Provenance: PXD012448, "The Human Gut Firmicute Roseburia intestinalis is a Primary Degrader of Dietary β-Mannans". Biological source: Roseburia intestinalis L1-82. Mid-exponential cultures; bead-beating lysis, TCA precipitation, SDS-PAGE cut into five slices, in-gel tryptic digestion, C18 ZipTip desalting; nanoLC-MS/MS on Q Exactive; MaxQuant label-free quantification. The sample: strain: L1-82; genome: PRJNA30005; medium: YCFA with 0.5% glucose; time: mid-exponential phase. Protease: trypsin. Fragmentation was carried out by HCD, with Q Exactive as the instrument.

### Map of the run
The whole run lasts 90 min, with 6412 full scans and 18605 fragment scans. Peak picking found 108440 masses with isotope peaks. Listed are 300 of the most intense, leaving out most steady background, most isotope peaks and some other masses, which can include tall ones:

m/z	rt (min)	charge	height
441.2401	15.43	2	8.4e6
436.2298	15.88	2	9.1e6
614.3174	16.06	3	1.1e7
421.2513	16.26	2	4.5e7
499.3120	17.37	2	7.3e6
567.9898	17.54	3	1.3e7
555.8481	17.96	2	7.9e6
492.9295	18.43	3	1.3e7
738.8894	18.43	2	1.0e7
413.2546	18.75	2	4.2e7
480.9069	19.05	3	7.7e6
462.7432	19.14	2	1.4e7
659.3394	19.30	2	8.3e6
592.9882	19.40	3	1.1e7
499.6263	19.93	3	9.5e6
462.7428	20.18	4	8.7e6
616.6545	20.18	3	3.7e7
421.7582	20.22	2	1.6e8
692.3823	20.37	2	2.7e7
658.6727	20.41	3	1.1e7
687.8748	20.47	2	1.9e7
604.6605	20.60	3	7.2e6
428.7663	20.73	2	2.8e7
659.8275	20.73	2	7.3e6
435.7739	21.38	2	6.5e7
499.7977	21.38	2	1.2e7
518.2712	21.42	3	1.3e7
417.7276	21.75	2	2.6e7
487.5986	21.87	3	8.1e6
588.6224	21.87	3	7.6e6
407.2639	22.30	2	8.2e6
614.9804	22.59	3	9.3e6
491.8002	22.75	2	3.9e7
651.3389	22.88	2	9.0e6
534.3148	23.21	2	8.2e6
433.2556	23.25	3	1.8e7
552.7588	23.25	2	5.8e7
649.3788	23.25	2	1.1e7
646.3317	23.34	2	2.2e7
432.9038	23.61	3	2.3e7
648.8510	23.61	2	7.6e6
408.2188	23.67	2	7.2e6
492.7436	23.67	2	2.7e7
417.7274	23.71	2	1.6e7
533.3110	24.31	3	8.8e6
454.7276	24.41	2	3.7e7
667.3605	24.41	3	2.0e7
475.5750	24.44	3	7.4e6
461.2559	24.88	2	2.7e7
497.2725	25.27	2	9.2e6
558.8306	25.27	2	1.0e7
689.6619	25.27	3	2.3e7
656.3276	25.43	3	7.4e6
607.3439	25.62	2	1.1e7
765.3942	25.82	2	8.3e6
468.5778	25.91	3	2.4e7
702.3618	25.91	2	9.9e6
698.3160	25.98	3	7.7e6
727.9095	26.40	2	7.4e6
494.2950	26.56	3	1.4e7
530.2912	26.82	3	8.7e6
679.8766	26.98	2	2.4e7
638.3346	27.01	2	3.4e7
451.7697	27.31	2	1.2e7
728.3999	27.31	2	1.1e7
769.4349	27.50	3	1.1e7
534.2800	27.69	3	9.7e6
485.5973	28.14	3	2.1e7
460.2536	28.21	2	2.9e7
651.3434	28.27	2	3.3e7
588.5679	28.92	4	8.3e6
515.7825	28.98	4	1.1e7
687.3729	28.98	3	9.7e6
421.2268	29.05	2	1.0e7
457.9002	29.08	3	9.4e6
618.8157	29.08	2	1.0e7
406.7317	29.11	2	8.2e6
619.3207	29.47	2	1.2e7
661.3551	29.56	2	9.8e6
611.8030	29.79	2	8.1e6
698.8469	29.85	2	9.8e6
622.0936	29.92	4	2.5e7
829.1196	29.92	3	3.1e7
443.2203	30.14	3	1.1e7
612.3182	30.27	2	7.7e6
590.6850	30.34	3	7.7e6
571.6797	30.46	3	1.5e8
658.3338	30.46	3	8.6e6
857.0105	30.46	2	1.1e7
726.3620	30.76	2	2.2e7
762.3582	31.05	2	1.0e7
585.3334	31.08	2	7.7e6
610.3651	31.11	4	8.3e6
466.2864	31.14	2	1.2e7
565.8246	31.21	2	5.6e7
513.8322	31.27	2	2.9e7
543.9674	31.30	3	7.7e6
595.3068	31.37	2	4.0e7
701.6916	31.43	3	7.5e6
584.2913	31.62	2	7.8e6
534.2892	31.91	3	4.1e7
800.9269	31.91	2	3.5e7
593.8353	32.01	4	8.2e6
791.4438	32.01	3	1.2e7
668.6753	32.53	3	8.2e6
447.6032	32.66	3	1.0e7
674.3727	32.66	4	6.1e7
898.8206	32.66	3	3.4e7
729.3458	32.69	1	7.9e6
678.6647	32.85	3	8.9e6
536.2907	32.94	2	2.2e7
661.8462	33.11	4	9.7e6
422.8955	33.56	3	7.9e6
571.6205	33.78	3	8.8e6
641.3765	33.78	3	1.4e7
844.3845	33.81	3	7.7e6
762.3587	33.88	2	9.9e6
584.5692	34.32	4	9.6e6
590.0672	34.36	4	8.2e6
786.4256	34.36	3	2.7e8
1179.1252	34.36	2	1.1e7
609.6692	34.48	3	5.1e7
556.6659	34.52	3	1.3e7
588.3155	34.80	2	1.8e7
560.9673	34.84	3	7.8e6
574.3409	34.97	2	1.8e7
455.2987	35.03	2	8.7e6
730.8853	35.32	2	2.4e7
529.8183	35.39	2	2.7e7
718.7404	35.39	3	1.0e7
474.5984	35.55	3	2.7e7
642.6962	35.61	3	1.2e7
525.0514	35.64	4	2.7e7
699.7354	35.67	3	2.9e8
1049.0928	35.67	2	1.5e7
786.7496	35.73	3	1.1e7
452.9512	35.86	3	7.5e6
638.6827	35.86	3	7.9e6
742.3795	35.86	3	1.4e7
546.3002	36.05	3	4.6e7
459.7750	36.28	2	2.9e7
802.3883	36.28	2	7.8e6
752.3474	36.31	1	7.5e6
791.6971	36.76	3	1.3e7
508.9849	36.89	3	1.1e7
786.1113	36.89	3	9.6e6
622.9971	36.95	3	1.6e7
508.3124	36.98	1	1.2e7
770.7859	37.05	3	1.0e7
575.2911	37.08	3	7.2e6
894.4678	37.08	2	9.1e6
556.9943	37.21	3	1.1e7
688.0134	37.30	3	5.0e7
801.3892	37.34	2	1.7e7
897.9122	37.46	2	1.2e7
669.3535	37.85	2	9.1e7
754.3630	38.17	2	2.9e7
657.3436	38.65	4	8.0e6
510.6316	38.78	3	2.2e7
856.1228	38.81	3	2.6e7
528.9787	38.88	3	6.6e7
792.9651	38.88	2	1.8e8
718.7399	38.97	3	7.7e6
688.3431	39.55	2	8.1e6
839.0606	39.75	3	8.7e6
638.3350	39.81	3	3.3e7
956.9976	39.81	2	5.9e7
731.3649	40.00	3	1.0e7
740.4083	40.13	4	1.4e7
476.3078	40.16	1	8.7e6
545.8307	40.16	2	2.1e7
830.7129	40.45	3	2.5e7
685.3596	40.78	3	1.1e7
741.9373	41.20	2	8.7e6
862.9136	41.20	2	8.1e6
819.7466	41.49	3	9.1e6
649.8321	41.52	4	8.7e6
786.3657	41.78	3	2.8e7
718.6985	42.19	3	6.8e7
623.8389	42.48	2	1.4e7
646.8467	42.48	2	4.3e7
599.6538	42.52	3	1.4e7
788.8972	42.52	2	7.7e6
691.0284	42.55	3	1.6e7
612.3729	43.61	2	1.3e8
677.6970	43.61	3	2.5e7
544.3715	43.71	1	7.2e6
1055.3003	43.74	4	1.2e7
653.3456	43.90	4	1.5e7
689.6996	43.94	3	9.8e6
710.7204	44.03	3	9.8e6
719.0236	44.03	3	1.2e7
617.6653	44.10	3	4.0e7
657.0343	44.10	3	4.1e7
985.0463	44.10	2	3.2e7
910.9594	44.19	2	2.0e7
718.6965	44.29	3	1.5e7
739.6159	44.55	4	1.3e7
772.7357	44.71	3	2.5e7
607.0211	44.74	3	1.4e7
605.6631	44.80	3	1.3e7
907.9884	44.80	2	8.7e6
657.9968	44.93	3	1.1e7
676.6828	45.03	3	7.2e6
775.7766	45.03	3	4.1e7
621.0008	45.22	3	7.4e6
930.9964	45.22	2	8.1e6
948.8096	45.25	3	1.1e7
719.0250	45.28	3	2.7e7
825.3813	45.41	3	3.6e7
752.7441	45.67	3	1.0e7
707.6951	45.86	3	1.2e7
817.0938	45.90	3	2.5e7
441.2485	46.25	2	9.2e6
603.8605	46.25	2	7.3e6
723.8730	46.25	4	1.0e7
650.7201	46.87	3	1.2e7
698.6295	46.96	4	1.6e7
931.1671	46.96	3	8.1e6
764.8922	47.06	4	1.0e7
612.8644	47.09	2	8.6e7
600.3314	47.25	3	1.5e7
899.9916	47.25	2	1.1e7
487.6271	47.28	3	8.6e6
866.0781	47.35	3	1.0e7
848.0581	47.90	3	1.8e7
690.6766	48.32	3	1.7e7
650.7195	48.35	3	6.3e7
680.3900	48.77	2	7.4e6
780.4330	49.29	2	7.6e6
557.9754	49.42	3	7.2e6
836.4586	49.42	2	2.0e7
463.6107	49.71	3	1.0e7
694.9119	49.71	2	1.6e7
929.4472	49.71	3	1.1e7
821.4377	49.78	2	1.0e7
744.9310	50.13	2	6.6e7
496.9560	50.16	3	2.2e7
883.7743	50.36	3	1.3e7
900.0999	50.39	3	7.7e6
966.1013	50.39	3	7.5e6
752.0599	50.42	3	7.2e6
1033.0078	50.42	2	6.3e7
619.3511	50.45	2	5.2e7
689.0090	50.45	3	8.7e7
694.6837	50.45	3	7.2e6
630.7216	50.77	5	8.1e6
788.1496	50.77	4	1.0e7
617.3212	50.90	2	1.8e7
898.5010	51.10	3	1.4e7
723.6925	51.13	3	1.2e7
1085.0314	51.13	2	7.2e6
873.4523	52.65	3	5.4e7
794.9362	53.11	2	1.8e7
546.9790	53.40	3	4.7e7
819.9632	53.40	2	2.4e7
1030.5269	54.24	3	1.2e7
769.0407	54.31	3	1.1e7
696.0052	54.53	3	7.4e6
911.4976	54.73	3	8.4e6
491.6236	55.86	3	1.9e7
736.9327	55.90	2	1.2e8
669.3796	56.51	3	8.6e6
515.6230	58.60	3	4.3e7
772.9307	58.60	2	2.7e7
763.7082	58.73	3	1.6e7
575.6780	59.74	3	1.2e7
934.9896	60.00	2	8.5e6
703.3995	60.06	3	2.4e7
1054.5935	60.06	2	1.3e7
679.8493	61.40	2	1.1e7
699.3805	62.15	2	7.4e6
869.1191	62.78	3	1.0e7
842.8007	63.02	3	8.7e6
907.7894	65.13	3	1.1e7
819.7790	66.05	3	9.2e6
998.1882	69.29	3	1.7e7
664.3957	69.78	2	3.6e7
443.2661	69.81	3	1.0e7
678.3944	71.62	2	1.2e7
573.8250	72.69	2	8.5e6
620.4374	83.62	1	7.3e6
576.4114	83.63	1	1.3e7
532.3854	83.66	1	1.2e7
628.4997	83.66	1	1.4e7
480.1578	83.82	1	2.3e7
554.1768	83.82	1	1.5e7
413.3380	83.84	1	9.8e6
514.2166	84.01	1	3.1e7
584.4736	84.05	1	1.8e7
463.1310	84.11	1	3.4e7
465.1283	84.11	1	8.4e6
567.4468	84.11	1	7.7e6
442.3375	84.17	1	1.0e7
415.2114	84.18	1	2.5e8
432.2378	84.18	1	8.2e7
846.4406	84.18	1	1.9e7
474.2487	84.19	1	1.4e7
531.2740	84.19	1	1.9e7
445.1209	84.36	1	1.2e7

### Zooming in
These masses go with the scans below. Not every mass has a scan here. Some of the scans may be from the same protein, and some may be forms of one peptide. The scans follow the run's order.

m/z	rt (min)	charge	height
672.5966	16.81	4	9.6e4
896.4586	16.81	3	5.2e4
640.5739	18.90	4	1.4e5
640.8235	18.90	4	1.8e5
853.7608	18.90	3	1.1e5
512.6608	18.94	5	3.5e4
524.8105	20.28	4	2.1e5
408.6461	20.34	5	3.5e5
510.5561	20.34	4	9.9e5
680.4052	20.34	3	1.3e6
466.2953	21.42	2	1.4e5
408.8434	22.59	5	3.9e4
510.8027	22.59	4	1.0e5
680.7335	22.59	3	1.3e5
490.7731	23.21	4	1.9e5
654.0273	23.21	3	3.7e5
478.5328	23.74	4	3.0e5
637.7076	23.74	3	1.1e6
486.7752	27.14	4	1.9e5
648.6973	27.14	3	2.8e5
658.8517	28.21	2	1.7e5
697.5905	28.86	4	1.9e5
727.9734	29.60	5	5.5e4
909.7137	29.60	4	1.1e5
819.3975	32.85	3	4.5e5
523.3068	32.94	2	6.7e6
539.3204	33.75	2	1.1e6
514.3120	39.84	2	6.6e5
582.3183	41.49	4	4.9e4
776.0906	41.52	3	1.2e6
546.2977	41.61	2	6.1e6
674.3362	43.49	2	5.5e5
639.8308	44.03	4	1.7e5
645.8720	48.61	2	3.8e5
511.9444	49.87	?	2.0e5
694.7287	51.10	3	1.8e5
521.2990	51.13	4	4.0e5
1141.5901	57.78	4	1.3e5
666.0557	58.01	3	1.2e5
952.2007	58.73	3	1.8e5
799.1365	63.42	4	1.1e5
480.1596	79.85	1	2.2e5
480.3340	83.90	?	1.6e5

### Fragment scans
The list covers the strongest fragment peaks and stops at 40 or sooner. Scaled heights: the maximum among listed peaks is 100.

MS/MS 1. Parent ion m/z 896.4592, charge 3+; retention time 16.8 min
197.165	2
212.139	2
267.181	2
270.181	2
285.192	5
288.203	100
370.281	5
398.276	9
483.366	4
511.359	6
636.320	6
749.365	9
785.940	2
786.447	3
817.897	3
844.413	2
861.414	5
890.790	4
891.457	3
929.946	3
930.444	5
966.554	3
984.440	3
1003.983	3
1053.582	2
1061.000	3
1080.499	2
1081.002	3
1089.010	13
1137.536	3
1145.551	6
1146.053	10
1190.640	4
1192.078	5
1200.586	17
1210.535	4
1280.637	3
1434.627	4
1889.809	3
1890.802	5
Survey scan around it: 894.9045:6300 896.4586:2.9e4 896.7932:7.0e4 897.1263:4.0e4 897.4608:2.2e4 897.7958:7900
Labelled peaks: b_3-18 = 267.181, int. GVL = 270.181, b_3 = 285.192, y_2 = 288.203, a_4 = 370.281, b_4 = 398.276, a_5 = 483.366, b_5 = 511.359, y_11^2 = 636.320, y_13^2 = 749.365, y_14^2 = 817.897, y_7 = 844.413, y_15^2 = 861.414, p-17^3 = 890.790, y_16^2 = 929.946, y_16^2 isotope = 930.444, b_9 = 966.554, b_10 = 1053.582, y_19-17^2 = 1080.499, y_19-17^2 isotope = 1081.002, y_19^2 = 1089.010, y_20^2 = 1145.551, y_20^2 isotope = 1146.053, b_11 = 1190.640, b_22-17^2 = 1192.078, b_22^2 = 1200.586
Assignment: KGVLLGNFHSHPESPSRPSQEDIR - 90%

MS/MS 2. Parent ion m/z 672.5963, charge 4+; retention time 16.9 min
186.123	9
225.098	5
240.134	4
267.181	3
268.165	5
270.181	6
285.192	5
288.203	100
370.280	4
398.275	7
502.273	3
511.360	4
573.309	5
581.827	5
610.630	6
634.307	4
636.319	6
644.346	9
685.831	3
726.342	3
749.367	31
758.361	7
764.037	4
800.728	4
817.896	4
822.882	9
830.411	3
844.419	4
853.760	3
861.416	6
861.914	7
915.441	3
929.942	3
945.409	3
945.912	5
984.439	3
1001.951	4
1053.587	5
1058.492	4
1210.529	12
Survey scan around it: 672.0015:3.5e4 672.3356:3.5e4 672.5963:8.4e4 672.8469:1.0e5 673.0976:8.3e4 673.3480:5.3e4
The same neutral mass as scan 1, at another charge and at about the same time. The peaks in common include that scan's b_10, y_2, y_7, y_11^2, y_13^2, y_14^2, y_15^2 and y_16^2.
Labelled peaks: b_2 = 186.123, int. HS = 225.098, b_3-18 = 267.181, b_3-17 = 268.165, int. GVL = 270.181, b_3 = 285.192, y_2 = 288.203, a_4 = 370.280, b_4 = 398.275, b_5 = 511.360, y_11^2 = 636.319, b_12^2 = 644.346, y_19^3 = 726.342, y_13^2 = 749.367, y_20^3 = 764.037, b_22^3 = 800.728, y_14^2 = 817.896, y_7 = 844.419, y_23^3 = 853.760, y_15^2 = 861.416, y_15^2 isotope = 861.914, y_16^2 = 929.942, b_10 = 1053.587
Assignment: KGVLLGNFHSHPESPSRPSQEDIR - 99%

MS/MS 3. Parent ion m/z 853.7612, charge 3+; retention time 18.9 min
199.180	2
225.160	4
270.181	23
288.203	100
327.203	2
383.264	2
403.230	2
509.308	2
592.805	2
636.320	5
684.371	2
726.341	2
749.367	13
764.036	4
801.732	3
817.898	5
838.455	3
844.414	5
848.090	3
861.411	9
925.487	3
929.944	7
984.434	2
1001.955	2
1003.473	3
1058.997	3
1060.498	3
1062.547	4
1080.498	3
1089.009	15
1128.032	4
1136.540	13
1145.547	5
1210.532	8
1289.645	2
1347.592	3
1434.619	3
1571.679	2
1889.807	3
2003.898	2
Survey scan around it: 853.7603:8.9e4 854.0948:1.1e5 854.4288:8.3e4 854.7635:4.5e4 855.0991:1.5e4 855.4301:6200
Relative to scan 1, the neutral mass is about 128.09 Da lighter. The peaks in common include scan 1's y_7, y_11^2, y_13^2, y_14^2, y_15^2, y_16^2, y_19^2 and y_20^2. Shifted by that mass: that scan's b_4 to 270.181 (b_3 here), b_5 to 383.264 (b_4 here), b_9 to 838.455 (b_8 here), b_10 to 925.487 (b_9 here), b_11 to 1062.547 (b_10 here).
Labelled peaks: b_3 = 270.181, y_2 = 288.203, b_4 = 383.264, y_3 = 403.230, y_10^2 = 592.805, y_11^2 = 636.320, b_7-17 = 684.371, y_13^2 = 749.367, y_20^3 = 764.036, y_21^3 = 801.732, y_14^2 = 817.898, b_8 = 838.455, y_7 = 844.414, p-17^3 = 848.090, y_15^2 = 861.411, b_9 = 925.487, y_16^2 = 929.944, y_17^2 = 1003.473, y_18^2 = 1060.498, b_10 = 1062.547, y_19-17^2 = 1080.498, y_19^2 = 1089.009, b_21-17^2 = 1128.032, b_21^2 = 1136.540, y_20^2 = 1145.547
Assignment: GVLLGNFHSHPESPSRPSQEDIR - 99%

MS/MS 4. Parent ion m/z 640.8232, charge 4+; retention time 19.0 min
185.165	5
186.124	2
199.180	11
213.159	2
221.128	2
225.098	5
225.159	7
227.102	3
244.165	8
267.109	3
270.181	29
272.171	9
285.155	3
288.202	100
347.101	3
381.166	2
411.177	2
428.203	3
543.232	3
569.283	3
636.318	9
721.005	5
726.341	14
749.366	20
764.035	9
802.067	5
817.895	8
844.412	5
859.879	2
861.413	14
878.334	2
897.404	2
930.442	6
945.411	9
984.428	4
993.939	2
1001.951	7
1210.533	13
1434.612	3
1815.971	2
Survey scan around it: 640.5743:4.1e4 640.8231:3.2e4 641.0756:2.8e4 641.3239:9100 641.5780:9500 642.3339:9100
Labelled peaks: int. VL-28 = 185.165, int. VL = 213.159, int. HS = 225.098, int. PE = 227.102, b_3 = 270.181, int. LGN = 285.155, y_2 = 288.202, y_11^2 = 636.318, y_19^3 = 726.341, y_13^2 = 749.366, y_20^3 = 764.035, y_14^2 = 817.895, y_7 = 844.412, y_15^2 = 861.413
Assignment: GVLLGNFHSHPESPSRPSQEDIR selected as M+1 - 65%; GVLLGN(+0.98)FHSHPESPSRPSQEDIR - 25%
The extra dalton could be deamidation or an isotope peak.

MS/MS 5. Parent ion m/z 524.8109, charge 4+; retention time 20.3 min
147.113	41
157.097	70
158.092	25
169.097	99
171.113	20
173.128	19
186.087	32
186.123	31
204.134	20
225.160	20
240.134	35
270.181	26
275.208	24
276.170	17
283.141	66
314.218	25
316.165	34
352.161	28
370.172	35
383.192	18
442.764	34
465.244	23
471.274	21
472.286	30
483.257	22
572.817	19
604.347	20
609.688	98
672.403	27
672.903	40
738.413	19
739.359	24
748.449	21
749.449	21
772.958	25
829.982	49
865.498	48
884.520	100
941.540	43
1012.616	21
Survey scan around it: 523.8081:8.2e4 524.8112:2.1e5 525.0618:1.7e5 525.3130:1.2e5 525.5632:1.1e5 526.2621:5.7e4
Labelled peaks: y_1 = 147.113, b_2 = 157.097, int. AN-28 = 158.092, int. PA = 169.097, int. AN = 186.087, b_3 = 270.181, y_2 = 275.208, int. PAN = 283.141, int. K(+57.02)K = 314.218, int. PANS = 370.172, int. PGEV = 383.192, y_8^2 = 442.764, int. PANSI = 483.257, y_16^3 = 609.688, y_11^2 = 672.903, y_13^2 = 772.958, y_14^2 = 829.982, y_15^2 = 865.498, y_8 = 884.520, y_9 = 1012.616
Assignment: GVIPANSIFK(+57.02)KPGEVVQKK - 60%; GVIPANSIFKK(+57.02)PGEVVQKK - 10%
Same sequence; the site is what is uncertain.

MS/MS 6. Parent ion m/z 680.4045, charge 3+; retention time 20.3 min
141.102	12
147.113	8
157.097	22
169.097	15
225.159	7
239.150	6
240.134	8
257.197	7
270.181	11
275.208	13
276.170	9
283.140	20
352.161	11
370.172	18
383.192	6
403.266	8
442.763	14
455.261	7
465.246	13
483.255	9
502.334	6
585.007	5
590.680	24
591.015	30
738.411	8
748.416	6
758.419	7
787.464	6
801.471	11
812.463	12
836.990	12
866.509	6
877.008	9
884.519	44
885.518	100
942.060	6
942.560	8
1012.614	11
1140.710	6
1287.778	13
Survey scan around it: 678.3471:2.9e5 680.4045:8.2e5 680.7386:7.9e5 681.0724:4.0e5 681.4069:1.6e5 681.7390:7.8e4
Labelled peaks: int. PA-28 = 141.102, y_1 = 147.113, b_2 = 157.097, int. PA = 169.097, y_2-18 = 257.197, b_3 = 270.181, y_2 = 275.208, int. FK = 276.170, int. PAN = 283.140, int. PANS = 370.172, int. PGEV = 383.192, y_3 = 403.266, y_8^2 = 442.763, int. PANSI = 483.255, y_4 = 502.334, y_16^3 = 590.680, y_16^3 isotope = 591.015, y_7 = 787.464, y_14^2 = 801.471, y_15^2 = 836.990, y_8-18 = 866.509, y_16-17^2 = 877.008, y_8 = 884.519, y_16^2 = 885.518, y_17^2 = 942.060, y_17^2 isotope = 942.560, y_9 = 1012.614, y_10 = 1140.710, y_11 = 1287.778
Assignment: GVIPANSIFKKPGEVVQKK - 99%

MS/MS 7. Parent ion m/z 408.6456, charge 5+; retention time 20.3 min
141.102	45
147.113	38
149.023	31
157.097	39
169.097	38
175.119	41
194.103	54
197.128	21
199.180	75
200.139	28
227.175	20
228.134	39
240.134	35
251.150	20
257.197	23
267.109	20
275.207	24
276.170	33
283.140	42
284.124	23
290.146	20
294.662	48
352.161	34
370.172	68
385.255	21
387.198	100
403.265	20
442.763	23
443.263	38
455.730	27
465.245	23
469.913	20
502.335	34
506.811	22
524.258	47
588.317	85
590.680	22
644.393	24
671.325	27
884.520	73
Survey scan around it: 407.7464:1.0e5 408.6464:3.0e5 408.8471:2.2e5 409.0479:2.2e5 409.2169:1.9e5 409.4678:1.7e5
The same neutral mass as scan 6, in a different charge state and at about the same time. Recurring here: scan 6's b_2, y_1, y_2, y_3, y_4, y_8, y_8^2 and y_16^3.
Labelled peaks: y_1 = 147.113, b_2 = 157.097, y_2-18 = 257.197, y_2 = 275.207, int. PAN = 283.140, int. PGE = 284.124, int. PANS = 370.172, y_3-18 = 385.255, y_3 = 403.265, y_8^2 = 442.763, y_4 = 502.335, y_9^2 = 506.811, y_16^3 = 590.680, y_11^2 = 644.393, y_8 = 884.520
Assignment: GVIPANSIFKKPGEVVQKK - 99%

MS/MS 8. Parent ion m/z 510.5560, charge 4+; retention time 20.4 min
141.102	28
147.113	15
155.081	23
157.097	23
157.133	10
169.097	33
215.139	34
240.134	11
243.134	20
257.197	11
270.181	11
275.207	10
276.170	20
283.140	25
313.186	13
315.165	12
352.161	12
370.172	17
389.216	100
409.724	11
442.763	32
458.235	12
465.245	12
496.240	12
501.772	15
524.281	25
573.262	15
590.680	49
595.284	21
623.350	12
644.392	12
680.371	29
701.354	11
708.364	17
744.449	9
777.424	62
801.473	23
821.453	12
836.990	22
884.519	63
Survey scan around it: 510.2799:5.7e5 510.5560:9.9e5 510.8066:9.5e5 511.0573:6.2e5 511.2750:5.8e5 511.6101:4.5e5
The same neutral mass as scan 6, in a different charge state and at about the same time. Recurring here: scan 6's b_3, y_1, y_2, y_8, y_8^2, y_14^2, y_15^2 and y_16^3.
Labelled peaks: y_1 = 147.113, b_2 = 157.097, y_2-18 = 257.197, b_3 = 270.181, y_2 = 275.207, int. PAN = 283.140, int. NSI = 315.165, int. PANS = 370.172, y_8^2 = 442.763, y_16^3 = 590.680, y_11^2 = 644.392, y_13^2 = 744.449, y_14^2 = 801.473, y_15^2 = 836.990, y_8 = 884.519
Assignment: GVIPANSIFKKPGEVVQKK - 99%

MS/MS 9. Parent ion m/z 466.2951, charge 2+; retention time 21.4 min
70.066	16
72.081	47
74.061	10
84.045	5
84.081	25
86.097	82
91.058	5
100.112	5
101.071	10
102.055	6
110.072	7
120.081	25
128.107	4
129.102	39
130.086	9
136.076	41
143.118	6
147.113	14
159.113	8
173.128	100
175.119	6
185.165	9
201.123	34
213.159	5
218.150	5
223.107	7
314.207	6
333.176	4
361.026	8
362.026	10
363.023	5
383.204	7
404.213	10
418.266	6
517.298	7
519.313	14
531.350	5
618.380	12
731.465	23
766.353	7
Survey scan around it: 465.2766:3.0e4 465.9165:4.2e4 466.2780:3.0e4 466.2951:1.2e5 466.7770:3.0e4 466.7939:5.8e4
Labelled peaks: none
Assignment: unknown

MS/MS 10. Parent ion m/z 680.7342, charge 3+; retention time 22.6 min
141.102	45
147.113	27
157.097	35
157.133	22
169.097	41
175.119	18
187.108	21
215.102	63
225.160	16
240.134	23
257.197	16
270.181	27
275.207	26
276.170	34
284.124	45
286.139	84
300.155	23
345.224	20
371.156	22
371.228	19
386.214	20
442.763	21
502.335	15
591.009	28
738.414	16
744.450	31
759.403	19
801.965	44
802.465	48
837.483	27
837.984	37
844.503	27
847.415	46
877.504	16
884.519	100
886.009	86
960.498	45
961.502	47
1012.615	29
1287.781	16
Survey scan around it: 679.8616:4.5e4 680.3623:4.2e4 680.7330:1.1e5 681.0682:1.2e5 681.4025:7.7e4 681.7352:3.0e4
Against scan 8, this peptide measures about 0.99 Da heavier. Recurring here: scan 8's b_2, b_3, y_1, y_2, y_8, y_8^2 and y_13^2. Shifted by that mass, divided by the ion's charge: scan 8's y_14^2 to 801.965, y_15^2 to 837.483, y_16^3 to 591.009.
Labelled peaks: y_1 = 147.113, b_2 = 157.097, y_2-18 = 257.197, b_3 = 270.181, y_2 = 275.207, int. PAN(+0.98) = 284.124, int. GEV = 286.139, int. PAN(+0.98)S = 371.156, y_8^2 = 442.763, y_4 = 502.335, y_16^3 = 591.009, y_13^2 = 744.450, y_14^2 = 801.965, y_14^2 isotope = 802.465, y_15^2 = 837.483, y_15^2 isotope = 837.984, y_16-17^2 = 877.504, y_8 = 884.519, y_16^2 = 886.009, y_9 = 1012.615, y_11 = 1287.781
Assignment: GVIPAN(+0.98)SIFKKPGEVVQKK - 99%

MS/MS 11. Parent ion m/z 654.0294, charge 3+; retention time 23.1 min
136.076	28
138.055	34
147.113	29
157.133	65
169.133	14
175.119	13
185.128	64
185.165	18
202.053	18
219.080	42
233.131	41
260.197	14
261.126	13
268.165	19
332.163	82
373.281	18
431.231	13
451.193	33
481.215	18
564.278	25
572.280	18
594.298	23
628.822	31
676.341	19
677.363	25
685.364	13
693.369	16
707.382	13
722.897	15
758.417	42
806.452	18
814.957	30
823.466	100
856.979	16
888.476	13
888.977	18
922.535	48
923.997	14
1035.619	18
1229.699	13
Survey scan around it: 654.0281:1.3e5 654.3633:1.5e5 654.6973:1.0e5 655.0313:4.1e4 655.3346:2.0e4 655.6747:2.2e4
Labelled peaks: y_1 = 147.113, a_2 = 157.133, b_2 = 185.128, int. AM(+15.99) = 219.080, int. M(+15.99)I-28 = 233.131, y_2 = 260.197, int. M(+15.99)I = 261.126, b_3-64 = 268.165, b_3 = 332.163, y_3 = 373.281, int. PTHD = 451.193, int. PTHDL = 564.278, int. PTHDLI = 677.363, y_13^2 = 722.897, y_14^2 = 758.417, y_15^2 = 814.957, y_7 = 823.466, y_16^2 = 888.476, y_16^2 isotope = 888.977, y_8 = 922.535, y_17^2 = 923.997, y_9 = 1035.619, y_11 = 1229.699
Assignment: IAM(+15.99)IASQGHIVPTHDLIK - 99%

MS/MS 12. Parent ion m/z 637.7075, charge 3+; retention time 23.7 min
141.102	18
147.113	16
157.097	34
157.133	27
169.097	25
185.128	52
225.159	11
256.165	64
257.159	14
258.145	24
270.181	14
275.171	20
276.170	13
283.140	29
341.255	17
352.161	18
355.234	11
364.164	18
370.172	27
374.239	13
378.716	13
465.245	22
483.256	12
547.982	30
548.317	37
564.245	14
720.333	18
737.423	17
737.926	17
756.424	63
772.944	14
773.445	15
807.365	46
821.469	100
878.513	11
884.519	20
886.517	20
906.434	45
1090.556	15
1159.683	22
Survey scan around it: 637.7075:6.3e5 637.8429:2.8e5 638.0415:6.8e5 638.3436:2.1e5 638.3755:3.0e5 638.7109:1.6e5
Relative to scan 7, this peptide measures about 128.09 Da lighter. Recurring here: scan 7's b_2 and y_1. Shifted by that mass, divided by the ion's charge: that scan's y_3 to 275.171 (y_2 here), y_4 to 374.239 (y_3 here), y_8 to 756.424 (y_7 here), y_8^2 to 378.716 (y_7^2 here), y_16^3 to 547.982 (y_15^3 here).
Labelled peaks: y_1 = 147.113, b_2 = 157.097, y_2-18 = 257.159, y_2-17 = 258.145, b_3 = 270.181, y_2 = 275.171, int. PAN = 283.140, int. PANS = 370.172, y_3 = 374.239, y_7^2 = 378.716, int. PANSI = 483.256, y_15^3 = 547.982, y_15^3 isotope = 548.317, y_13^2 = 737.423, y_13^2 isotope = 737.926, y_7 = 756.424, y_14^2 = 772.944, y_14^2 isotope = 773.445, y_15^2 = 821.469, y_8 = 884.519, y_10 = 1159.683
Assignment: GVIPANSIFKKPGEVVQK - 99%

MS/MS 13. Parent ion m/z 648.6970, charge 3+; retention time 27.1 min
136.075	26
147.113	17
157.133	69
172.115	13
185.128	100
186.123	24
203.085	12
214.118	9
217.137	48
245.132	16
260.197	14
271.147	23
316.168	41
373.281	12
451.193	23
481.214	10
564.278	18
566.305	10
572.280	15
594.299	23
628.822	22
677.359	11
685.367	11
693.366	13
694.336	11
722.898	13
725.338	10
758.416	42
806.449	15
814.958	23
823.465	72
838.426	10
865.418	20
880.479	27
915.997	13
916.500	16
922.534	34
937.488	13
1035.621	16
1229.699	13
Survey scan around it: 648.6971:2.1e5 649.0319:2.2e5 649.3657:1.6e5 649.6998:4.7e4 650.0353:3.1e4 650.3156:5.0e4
Compared with scan 11, this peptide measures about 16.00 Da lighter. The peaks in common include scan 11's y_3, y_7, y_8, y_9, y_11, y_13^2, y_14^2 and y_15^2. Shifted by that mass, divided by the ion's charge: that scan's b_3 to 316.168, y_16^2 to 880.479, y_17^2 to 915.997.
Labelled peaks: y_1 = 147.113, a_2 = 157.133, b_2 = 185.128, int. AM = 203.085, int. MI-28 = 217.137, int. MI = 245.132, y_2 = 260.197, b_3 = 316.168, y_3 = 373.281, int. PTHD = 451.193, int. PTHDL = 564.278, int. PTHDLI = 677.359, y_13^2 = 722.898, y_14^2 = 758.416, y_15^2 = 814.958, y_7 = 823.465, y_16^2 = 880.479, y_17^2 = 915.997, y_17^2 isotope = 916.500, y_8 = 922.534, y_9 = 1035.621, y_11 = 1229.699
Assignment: IAMIASQGHIVPTHDLIK - 99%

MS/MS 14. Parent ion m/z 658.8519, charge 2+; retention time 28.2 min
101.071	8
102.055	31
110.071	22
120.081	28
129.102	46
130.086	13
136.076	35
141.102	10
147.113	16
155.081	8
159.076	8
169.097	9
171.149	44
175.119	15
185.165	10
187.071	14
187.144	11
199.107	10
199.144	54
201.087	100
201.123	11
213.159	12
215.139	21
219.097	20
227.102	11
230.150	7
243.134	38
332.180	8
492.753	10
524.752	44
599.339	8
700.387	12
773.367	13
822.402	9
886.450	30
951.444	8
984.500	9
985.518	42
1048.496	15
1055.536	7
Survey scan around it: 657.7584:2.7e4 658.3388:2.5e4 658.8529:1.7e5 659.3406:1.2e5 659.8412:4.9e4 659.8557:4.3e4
Labelled peaks: Imm-E = 102.055, a_2 = 159.076, b_2 = 187.071, y_2-18 = 201.087, y_2 = 219.097, y_3 = 332.180, b_7 = 773.367, b_8 = 886.450, b_9 = 985.518
Assignment: GEVTKEELVIEA - 90%

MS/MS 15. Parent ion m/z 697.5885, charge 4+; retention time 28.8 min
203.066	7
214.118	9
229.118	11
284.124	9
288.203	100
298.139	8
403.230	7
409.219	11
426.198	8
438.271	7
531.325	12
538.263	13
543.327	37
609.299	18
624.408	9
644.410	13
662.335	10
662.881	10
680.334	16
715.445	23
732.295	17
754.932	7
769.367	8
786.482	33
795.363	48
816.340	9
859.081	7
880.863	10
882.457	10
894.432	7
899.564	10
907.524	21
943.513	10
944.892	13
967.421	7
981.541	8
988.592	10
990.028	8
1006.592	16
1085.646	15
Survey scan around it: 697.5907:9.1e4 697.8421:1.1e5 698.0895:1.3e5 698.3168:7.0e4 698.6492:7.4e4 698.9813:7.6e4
Labelled peaks: b_2 = 214.118, int. DI = 229.118, int. DPA = 284.124, y_2 = 288.203, int. PAE = 298.139, y_3 = 403.230, int. PAEQ = 426.198, y_4 = 531.325, y_5 = 644.410, y_12^2 = 662.881, y_6 = 715.445, b_12^2 = 732.295, y_7 = 786.482, b_14^2 = 816.340, b_15^2 = 880.863, y_8 = 899.564, b_16^2 = 944.892, b_8 = 967.421
Assignment: NVDESREHFSM(+15.99)DPAEQLAAIKDIR - 99%

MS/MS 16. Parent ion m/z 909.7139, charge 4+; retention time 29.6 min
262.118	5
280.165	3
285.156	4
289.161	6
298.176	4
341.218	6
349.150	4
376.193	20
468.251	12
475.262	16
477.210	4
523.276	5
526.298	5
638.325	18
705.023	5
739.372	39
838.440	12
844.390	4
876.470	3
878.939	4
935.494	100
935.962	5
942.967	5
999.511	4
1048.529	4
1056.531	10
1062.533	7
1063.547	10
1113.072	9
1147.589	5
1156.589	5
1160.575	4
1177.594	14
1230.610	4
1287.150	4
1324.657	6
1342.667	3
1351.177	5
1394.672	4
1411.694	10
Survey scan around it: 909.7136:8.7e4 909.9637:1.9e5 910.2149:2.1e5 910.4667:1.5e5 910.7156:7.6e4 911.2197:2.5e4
Labelled peaks: int. FN = 262.118, int. PVT-18 = 280.165, int. VNA = 285.156, y_3 = 289.161, int. PVT = 298.176, b_3 = 341.218, int. SFN = 349.150, y_4 = 376.193, y_9^2 = 468.251, y_5 = 475.262, int. SFNQ = 477.210, y_10-18^2 = 523.276, b_5 = 526.298, y_6 = 638.325, y_7 = 739.372, y_8 = 838.440, b_8 = 876.470, b_16^2 = 878.939, y_9 = 935.494, b_17^2 = 942.967, b_18^2 = 999.511, b_19^2 = 1056.531, b_10 = 1062.533, y_10 = 1063.547, b_20^2 = 1113.072, b_21-18^2 = 1147.589, b_21^2 = 1156.589, y_11-17 = 1160.575, y_11 = 1177.594, b_23^2 = 1287.150, y_12 = 1324.657, b_24-17^2 = 1342.667, b_24^2 = 1351.177, y_13-17 = 1394.672, y_13 = 1411.694
Assignment: IQVNAVHNADHTKEAQQLNISFNQPVTYVSGGR - 99%

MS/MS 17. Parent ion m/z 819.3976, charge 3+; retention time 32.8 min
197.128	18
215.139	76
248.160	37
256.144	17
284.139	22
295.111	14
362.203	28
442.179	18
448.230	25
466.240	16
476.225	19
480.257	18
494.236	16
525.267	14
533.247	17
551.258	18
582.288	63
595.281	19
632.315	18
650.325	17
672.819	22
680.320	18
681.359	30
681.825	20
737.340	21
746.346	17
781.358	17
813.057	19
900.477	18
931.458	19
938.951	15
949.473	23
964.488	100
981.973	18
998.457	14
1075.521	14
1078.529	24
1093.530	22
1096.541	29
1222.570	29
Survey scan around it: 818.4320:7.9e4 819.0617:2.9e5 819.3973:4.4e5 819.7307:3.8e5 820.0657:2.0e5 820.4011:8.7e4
Labelled peaks: a_2 = 215.139, y_2 = 248.160, int. PW-28 = 256.144, int. PW = 284.139, y_3 = 362.203, a_5 = 466.240, b_5-18 = 476.225, b_5 = 494.236, y_4 = 525.267, b_6-18 = 533.247, b_6 = 551.258, y_5 = 582.288, b_7-18 = 632.315, b_7 = 650.325, b_13-18^2 = 672.819, y_11^2 = 680.320, y_6 = 681.359, b_13^2 = 681.825, b_14-18^2 = 737.340, b_14^2 = 746.346, p-18^3 = 813.057, b_10-18 = 931.458, b_10 = 949.473, y_8 = 964.488, y_9-18 = 1075.521, y_9 = 1093.530, b_11 = 1096.541, y_10 = 1222.570
Assignment: EIGGHGVGLEFHEEPWVGYNTK selected as M+1 - 99%

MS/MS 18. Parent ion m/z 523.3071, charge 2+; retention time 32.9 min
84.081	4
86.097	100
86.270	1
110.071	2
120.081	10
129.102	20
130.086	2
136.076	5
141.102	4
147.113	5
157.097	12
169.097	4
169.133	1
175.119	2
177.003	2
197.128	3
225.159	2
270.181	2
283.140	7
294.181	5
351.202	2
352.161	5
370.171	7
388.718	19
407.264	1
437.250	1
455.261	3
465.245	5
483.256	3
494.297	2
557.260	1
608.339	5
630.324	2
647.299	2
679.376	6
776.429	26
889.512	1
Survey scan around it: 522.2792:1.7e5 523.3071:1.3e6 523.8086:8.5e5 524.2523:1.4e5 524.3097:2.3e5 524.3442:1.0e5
Compared with scan 12, this peptide measures about 865.50 Da lighter. Recurring here: that scan's b_2, b_3 and y_1. Moved by the same mass, divided by the ion's charge: scan 12's y_10 to 294.181 (y_2 here), y_15^2 to 388.718 (y_7^2 here).
Labelled peaks: Imm-K-17 = 84.081, Imm-L/I = 86.097, Imm-F = 120.081, a_2 = 129.102, y_1-17 = 130.086, int. PA-28 = 141.102, y_1 = 147.113, b_2 = 157.097, int. PA = 169.097, b_3 = 270.181, int. PAN = 283.140, y_2 = 294.181, int. PANS = 370.171, y_7^2 = 388.718, y_3 = 407.264, int. PANSI = 483.256, y_4 = 494.297, y_5 = 608.339, int. PANSIF = 630.324, y_6 = 679.376, y_7 = 776.429, y_8 = 889.512
Assignment: GVIPANSIFK - 99%

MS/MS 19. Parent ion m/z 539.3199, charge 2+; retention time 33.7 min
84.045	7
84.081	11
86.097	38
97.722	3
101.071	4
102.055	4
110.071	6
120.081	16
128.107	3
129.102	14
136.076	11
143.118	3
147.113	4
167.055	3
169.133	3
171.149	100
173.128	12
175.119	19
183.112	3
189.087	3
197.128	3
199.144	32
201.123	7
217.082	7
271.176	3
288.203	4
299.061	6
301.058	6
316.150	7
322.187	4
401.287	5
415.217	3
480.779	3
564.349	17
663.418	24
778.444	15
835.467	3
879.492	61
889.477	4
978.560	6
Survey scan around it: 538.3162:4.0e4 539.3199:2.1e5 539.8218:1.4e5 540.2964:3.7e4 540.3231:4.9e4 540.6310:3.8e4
Labelled peaks: Imm-L/I = 86.097, Imm-Y = 136.076, a_2 = 171.149, int. VT-28 = 173.128, y_1 = 175.119, int. VT-18 = 183.112, int. TD-28 = 189.087, b_2 = 199.144, int. VT = 201.123, int. TD = 217.082, y_2-17 = 271.176, y_2 = 288.203, int. VTD = 316.150, y_3 = 401.287, b_4 = 415.217, y_8-18^2 = 480.779, y_4 = 564.349, y_5 = 663.418, y_6 = 778.444, y_7 = 879.492, y_8 = 978.560
Assignment: VVTDVYLLR - 99%

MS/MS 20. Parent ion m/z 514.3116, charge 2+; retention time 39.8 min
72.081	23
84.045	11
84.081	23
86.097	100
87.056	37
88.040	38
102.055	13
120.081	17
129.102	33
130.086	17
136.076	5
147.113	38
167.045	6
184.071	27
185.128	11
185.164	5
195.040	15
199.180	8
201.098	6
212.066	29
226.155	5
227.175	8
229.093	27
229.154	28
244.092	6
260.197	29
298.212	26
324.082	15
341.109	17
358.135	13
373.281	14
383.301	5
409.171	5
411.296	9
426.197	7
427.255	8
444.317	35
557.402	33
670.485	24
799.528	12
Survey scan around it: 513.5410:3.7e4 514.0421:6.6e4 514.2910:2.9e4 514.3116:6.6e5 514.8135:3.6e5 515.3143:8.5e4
Labelled peaks: Imm-E-18 = 84.045, Imm-K-17 = 84.081, Imm-L/I = 86.097, a_1 = 87.056, Imm-E = 102.055, y_1-18 = 129.102, y_1-17 = 130.086, y_1 = 147.113, int. IA = 185.128, int. LI-28 = 199.180, a_2 = 201.098, b_2-17 = 212.066, int. LI = 227.175, b_2 = 229.093, int. NE = 244.092, y_2 = 260.197, int. LIA = 298.212, b_3-17 = 341.109, b_3 = 358.135, y_3 = 373.281, int. LIAL = 411.296, int. ELIA = 427.255, y_4 = 444.317, y_5 = 557.402, y_6 = 670.485, y_7 = 799.528
Assignment: NNELIALLK - 99%

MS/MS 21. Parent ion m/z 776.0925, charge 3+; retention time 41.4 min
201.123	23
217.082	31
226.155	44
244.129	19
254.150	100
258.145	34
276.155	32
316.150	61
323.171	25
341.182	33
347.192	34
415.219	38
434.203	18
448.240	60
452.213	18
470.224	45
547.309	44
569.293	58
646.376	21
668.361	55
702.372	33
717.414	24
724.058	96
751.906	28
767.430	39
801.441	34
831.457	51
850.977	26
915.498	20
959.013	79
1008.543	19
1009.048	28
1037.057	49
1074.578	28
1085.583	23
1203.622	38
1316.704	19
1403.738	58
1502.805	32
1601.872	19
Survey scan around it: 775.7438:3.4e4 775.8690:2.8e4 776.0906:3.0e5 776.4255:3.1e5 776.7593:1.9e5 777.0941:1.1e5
Labelled peaks: int. SL = 201.123, int. SE = 217.082, a_3 = 226.155, int. DK = 244.129, b_3 = 254.150, y_2-18 = 258.145, y_2 = 276.155, int. VSE = 316.150, int. PGVS = 341.182, y_3 = 347.192, int. VSEV = 415.219, y_4 = 448.240, int. PGVSE = 470.224, y_5 = 547.309, int. PGVSEV = 569.293, y_6 = 646.376, y_13^2 = 702.372, y_7 = 717.414, y_21^3 = 724.058, y_14^2 = 751.906, y_15^2 = 801.441, y_8 = 831.457, y_16^2 = 850.977, y_17^2 = 915.498, y_18^2 = 959.013, y_19^2 = 1008.543, y_19^2 isotope = 1009.048, y_20^2 = 1037.057, y_10 = 1074.578, y_21^2 = 1085.583, y_11 = 1203.622, y_12 = 1316.704, y_13 = 1403.738, y_14 = 1502.805, y_15 = 1601.872
Assignment: GVPGVSEVVVSLEDKNAVVTAEK - 99%

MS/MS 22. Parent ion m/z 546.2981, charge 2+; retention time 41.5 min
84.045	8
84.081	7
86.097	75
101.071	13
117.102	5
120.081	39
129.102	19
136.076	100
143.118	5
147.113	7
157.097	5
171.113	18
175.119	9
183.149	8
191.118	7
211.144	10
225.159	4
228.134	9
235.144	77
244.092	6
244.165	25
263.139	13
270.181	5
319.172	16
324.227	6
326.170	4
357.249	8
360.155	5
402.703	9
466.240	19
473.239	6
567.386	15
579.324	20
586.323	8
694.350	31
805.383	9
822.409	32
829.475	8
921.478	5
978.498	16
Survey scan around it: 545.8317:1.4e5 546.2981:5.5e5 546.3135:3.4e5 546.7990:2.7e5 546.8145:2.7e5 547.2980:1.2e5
Labelled peaks: Imm-E-18 = 84.045, Imm-L/I = 86.097, Imm-Y = 136.076, a_2 = 143.118, b_2 = 171.113, y_1 = 175.119, int. GAV = 228.134, y_4 = 466.240
Assignment: IGAVREAGYR - 55%

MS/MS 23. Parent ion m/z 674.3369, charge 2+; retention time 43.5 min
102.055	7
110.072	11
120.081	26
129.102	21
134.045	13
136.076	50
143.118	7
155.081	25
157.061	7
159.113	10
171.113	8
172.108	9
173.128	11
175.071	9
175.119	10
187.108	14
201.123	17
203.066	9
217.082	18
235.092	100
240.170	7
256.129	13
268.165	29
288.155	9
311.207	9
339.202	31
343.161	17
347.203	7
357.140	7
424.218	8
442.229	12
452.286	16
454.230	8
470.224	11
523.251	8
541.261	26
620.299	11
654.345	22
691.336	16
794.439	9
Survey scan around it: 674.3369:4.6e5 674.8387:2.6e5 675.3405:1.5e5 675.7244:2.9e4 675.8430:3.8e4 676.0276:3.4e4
Labelled peaks: y_1 = 134.045, a_2 = 175.071, b_2 = 203.066, y_2-18 = 217.082, y_2 = 235.092, int. PGL = 268.165, int. ISS = 288.155, int. PGLA = 339.202, b_4 = 357.140, a_5 = 442.229, int. PGLAI = 452.286, b_5 = 470.224, b_6-18 = 523.251, b_6 = 541.261, b_7 = 654.345
Assignment: SDPGLAISSVSVTD - 99%

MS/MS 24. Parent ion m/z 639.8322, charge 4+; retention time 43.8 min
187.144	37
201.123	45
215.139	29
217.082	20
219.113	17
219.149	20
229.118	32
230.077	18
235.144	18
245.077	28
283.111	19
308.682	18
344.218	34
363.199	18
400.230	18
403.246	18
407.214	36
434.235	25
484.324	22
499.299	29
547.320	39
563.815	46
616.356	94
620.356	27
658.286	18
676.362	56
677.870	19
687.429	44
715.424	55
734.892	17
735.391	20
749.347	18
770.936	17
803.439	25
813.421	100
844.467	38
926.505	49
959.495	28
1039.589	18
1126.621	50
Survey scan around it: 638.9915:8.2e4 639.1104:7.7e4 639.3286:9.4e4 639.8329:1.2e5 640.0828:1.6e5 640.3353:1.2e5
Labelled peaks: none
Assignment: no confident match

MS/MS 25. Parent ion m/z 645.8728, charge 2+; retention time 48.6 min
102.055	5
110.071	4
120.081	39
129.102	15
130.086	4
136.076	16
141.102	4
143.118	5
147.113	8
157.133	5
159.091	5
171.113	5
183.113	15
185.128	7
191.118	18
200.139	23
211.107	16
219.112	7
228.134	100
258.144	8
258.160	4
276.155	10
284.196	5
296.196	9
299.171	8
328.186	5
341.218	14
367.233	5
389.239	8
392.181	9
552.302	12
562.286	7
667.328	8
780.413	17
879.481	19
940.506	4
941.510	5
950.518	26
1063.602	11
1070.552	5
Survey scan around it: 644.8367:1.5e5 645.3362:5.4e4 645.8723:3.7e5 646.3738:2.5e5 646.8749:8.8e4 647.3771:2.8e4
Labelled peaks: Imm-E = 102.055, y_1-18 = 129.102, y_1-17 = 130.086, Imm-Y = 136.076, int. AV-28 = 143.118, y_1 = 147.113, int. IA-28 = 157.133, int. AV = 171.113, int. IA = 185.128, a_2 = 200.139, b_2-17 = 211.107, b_2 = 228.134, y_2-18 = 258.144, y_2 = 276.155, int. IAV = 284.196, int. NIA = 299.171, int. VLD = 328.186, b_3 = 341.218, y_3 = 389.239, int. LDY = 392.181, y_4 = 552.302, y_5 = 667.328, y_6 = 780.413, y_7 = 879.481, y_8 = 950.518, y_9 = 1063.602
Assignment: INIAVLDYIEK - 99%

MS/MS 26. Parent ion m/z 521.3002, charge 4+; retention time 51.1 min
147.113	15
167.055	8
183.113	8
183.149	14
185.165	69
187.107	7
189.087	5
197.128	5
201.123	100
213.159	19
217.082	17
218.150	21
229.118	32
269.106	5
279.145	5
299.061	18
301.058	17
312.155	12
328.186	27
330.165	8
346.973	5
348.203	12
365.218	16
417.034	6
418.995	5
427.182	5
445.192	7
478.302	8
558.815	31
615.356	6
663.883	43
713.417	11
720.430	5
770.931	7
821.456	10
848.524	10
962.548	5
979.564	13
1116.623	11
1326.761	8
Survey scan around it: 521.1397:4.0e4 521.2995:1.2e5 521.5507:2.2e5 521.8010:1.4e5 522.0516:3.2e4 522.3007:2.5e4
Labelled peaks: y_1 = 147.113, y_3^2 = 183.113, a_2 = 185.165, int. TD-28 = 189.087, int. VP = 197.128, y_2-17 = 201.123, b_2 = 213.159, int. TD = 217.082, y_2 = 218.150, int. ID = 229.118, int. HM = 269.106, int. DVP = 312.155, b_3 = 328.186, int. DLT = 330.165, int. PIH = 348.203, y_3 = 365.218, int. DLTD = 445.192, y_4 = 478.302, y_9^2 = 558.815, y_10^2 = 615.356, y_11^2 = 663.883, y_12^2 = 713.417, y_6 = 720.430, y_13^2 = 770.931, y_14^2 = 821.456, y_7 = 848.524, y_8 = 979.564, y_9 = 1116.623, y_11 = 1326.761
Assignment: VIDLTDVPIHMKEILFAK - 99%

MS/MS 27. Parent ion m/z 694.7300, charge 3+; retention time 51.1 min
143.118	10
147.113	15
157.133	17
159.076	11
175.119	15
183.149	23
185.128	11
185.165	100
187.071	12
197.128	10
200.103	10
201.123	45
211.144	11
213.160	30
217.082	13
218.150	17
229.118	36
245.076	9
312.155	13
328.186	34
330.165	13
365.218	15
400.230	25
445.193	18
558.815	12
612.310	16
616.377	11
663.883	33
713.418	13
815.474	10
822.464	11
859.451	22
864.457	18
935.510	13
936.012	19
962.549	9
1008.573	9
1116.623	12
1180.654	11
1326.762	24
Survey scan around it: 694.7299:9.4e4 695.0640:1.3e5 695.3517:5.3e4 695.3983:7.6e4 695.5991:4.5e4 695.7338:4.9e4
Same neutral mass as scan 26, at another charge and at about the same time. The peaks in common include scan 26's y_1, y_2, y_3, y_9, y_9^2, y_11, y_11^2 and y_12^2.
Labelled peaks: y_1 = 147.113, int. PI-28 = 183.149, a_2 = 185.165, int. VP = 197.128, y_2-17 = 201.123, int. PI = 211.144, b_2 = 213.160, int. TD = 217.082, y_2 = 218.150, int. ID = 229.118, int. DVP = 312.155, b_3 = 328.186, int. DLT = 330.165, y_3 = 365.218, int. DLTD = 445.193, y_9^2 = 558.815, y_11^2 = 663.883, y_12^2 = 713.418, y_16^2 = 935.510, y_16^2 isotope = 936.012, y_9 = 1116.623, y_11 = 1326.762
Assignment: VIDLTDVPIHMKEILFAK - 90%

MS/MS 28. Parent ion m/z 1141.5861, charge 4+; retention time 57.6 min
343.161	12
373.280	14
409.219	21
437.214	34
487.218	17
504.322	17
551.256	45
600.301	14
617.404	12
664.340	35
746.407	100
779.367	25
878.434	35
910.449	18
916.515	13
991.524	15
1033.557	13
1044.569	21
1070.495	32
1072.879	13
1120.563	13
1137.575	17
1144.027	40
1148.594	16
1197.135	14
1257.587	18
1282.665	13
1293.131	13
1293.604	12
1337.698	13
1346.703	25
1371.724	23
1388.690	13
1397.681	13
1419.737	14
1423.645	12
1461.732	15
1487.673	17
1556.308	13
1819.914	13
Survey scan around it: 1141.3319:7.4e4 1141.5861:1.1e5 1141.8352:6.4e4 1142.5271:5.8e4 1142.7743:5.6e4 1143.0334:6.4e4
Labelled peaks: none
Assignment: not identified

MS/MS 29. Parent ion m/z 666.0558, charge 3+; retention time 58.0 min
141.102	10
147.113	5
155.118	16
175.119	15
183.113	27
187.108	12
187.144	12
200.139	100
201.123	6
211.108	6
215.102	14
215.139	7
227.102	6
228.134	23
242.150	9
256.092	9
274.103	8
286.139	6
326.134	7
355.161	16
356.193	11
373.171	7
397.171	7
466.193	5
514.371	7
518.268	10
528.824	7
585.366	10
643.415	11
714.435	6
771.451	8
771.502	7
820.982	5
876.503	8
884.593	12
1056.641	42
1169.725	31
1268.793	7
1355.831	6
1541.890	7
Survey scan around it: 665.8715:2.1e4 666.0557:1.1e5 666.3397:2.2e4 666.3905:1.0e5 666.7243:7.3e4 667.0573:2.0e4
Labelled peaks: y_1 = 175.119, int. SV = 187.108, a_2 = 200.139, b_2-17 = 211.108, int. VD = 215.102, b_2 = 228.134, int. IQ = 242.150, int. DAS-18 = 256.092, int. DAS = 274.103, int. VDA = 286.139, b_3 = 356.193, int. VDAS = 373.171, y_4 = 514.371, y_9^2 = 528.824, y_10^2 = 585.366, y_5 = 643.415, y_14^2 = 771.451, y_6 = 771.502, y_15^2 = 820.982, y_16-17^2 = 876.503, y_7 = 884.593, y_9 = 1056.641, y_10 = 1169.725, y_11 = 1268.793, y_12 = 1355.831, y_14 = 1541.890
Assignment: NIQVDASVIGDLKEILIR - 99%

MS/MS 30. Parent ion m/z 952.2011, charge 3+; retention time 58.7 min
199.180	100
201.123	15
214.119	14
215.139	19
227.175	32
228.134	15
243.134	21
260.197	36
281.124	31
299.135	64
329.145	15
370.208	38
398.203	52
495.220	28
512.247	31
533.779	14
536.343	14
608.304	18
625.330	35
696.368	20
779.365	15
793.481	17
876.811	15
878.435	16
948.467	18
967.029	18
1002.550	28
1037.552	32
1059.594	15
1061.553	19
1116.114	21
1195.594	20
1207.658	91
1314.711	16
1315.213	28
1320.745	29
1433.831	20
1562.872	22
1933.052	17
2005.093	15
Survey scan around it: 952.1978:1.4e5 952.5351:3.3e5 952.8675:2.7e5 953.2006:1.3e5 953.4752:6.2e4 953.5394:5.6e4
Labelled peaks: a_2 = 199.180, int. NV = 214.119, int. EI-28 = 215.139, b_2 = 227.175, int. NL = 228.134, int. EI = 243.134, y_2 = 260.197, int. PSN-18 = 281.124, int. PSN = 299.135, int. AGAE = 329.145, int. PSNV = 398.203, int. PSNVN = 512.247, y_4 = 536.343, int. PSNVNL = 625.330, y_6 = 793.481, y_24^3 = 876.811, y_17^2 = 967.029, y_18^2 = 1002.550, y_8 = 1037.552, y_20^2 = 1116.114, y_10 = 1207.658, y_24^2 = 1314.711, y_24^2 isotope = 1315.213, y_11 = 1320.745, y_12 = 1433.831, y_13 = 1562.872, y_17 = 1933.052
Assignment: IIPSNVNLAGAEIELLGIEDKEYILK - 90%

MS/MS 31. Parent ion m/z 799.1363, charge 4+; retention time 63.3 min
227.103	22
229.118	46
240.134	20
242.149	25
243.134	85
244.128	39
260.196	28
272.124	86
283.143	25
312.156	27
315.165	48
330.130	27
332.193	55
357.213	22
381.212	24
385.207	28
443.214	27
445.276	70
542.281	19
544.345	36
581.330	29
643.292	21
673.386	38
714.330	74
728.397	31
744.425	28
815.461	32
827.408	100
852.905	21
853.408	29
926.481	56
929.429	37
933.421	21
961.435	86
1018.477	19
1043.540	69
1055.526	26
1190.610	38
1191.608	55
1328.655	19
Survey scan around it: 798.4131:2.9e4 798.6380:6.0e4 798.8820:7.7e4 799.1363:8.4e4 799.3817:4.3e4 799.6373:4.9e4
Labelled peaks: none
Assignment: no confident match

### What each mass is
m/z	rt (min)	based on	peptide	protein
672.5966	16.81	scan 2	KGVLLGNFHSHPESPSRPSQEDIR	mec
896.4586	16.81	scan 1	KGVLLGNFHSHPESPSRPSQEDIR	mec
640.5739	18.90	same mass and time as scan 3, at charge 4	GVLLGNFHSHPESPSRPSQEDIR	mec
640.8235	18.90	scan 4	GVLLGNFHSHPESPSRPSQEDIR selected as M+1 (uncertain)	mec
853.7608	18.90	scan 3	GVLLGNFHSHPESPSRPSQEDIR	mec
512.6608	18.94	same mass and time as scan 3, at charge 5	GVLLGNFHSHPESPSRPSQEDIR	mec
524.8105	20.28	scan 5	GVIPANSIFK(+57.02)KPGEVVQKK (uncertain)	Bacterial transferase hexapeptide repeat protein (C7GFF8), if the peptide is right
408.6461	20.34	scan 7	GVIPANSIFKKPGEVVQKK	Bacterial transferase hexapeptide repeat protein (C7GFF8)
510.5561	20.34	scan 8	GVIPANSIFKKPGEVVQKK	Bacterial transferase hexapeptide repeat protein (C7GFF8)
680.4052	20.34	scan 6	GVIPANSIFKKPGEVVQKK	Bacterial transferase hexapeptide repeat protein (C7GFF8)
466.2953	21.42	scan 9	unassigned	-
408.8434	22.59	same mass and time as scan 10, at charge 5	GVIPAN(+0.98)SIFKKPGEVVQKK	Bacterial transferase hexapeptide repeat protein (C7GFF8)
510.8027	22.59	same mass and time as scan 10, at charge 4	GVIPAN(+0.98)SIFKKPGEVVQKK	Bacterial transferase hexapeptide repeat protein (C7GFF8)
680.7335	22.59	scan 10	GVIPAN(+0.98)SIFKKPGEVVQKK	Bacterial transferase hexapeptide repeat protein (C7GFF8)
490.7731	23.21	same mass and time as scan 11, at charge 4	IAM(+15.99)IASQGHIVPTHDLIK	map
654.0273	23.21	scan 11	IAM(+15.99)IASQGHIVPTHDLIK	map
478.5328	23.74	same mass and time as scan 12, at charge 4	GVIPANSIFKKPGEVVQK	Bacterial transferase hexapeptide repeat protein (C7GFF8)
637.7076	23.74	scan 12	GVIPANSIFKKPGEVVQK	Bacterial transferase hexapeptide repeat protein (C7GFF8)
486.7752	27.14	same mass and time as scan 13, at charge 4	IAMIASQGHIVPTHDLIK	map
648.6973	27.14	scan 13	IAMIASQGHIVPTHDLIK	map
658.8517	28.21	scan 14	GEVTKEELVIEA	mec
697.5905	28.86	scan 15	NVDESREHFSM(+15.99)DPAEQLAAIKDIR	mec
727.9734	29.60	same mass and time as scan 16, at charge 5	IQVNAVHNADHTKEAQQLNISFNQPVTYVSGGR	Uncharacterized protein (C7G7U2)
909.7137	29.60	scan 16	IQVNAVHNADHTKEAQQLNISFNQPVTYVSGGR	Uncharacterized protein (C7G7U2)
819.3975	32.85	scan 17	EIGGHGVGLEFHEEPWVGYNTK selected as M+1	map
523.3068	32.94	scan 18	GVIPANSIFK	Bacterial transferase hexapeptide repeat protein (C7GFF8)
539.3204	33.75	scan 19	VVTDVYLLR	mec
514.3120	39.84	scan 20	NNELIALLK	Acetolactate synthase small subunit (A0A173V7T9)
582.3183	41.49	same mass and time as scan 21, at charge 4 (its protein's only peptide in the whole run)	GVPGVSEVVVSLEDKNAVVTAEK	Copper-exporting P-type ATPase (C7GFA7) (rests on one peptide)
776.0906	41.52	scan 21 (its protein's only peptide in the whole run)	GVPGVSEVVVSLEDKNAVVTAEK	Copper-exporting P-type ATPase (C7GFA7) (rests on one peptide)
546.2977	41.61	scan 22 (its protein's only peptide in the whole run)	IGAVREAGYR (uncertain)	Resolvase (A0A3R6DVY3), if the peptide is right (rests on one peptide)
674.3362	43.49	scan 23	SDPGLAISSVSVTD	Uncharacterized protein (C7G7U2)
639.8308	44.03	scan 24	unassigned	-
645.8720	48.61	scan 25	INIAVLDYIEK	map
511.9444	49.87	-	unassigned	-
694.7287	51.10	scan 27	VIDLTDVPIHMKEILFAK	Acetolactate synthase small subunit (A0A173V7T9)
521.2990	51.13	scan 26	VIDLTDVPIHMKEILFAK	Acetolactate synthase small subunit (A0A173V7T9)
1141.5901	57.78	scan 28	unassigned	-
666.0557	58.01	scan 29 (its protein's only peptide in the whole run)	NIQVDASVIGDLKEILIR	Acetolactate synthase (A0AAQ2UGE8) (rests on one peptide)
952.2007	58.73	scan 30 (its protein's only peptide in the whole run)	IIPSNVNLAGAEIELLGIEDKEYILK	Sporulation initiation inhibitor protein Soj (C7GCL8) (rests on one peptide)
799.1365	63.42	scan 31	unassigned	-
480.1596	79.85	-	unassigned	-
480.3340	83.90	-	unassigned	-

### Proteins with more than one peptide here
- Scans 1, 2, 3, 4, 14, 15 and 19: 5 peptides of CysO-cysteine peptidase (mec, C7G5L7). These scans cover residues 38-70, 73-96 and 126-137 of its 137 residues.
- Scans 6, 7, 8, 10, 12 and 18: 3 peptides of Bacterial transferase hexapeptide repeat protein (ROSINTL182_08665, C7GFF8). These scans cover residues 207-225 of its 227 residues. Scan 5 may belong here too.
- Scans 11, 13, 17 and 25: 3 peptides of Methionine aminopeptidase (map, C7G8Q5). These scans cover residues 30-47, 61-71 and 207-228 of its 291 residues.
- Scans 16 and 23: 2 peptides of Uncharacterized protein (RIL182_01681, C7G7U2). These scans cover residues 49-81 and 115-128 of its 128 residues.
- Scans 20, 26 and 27: 2 peptides of Acetolactate synthase small subunit (ilvH_2, A0A173V7T9). These scans cover residues 74-91 and 133-141 of its 165 residues.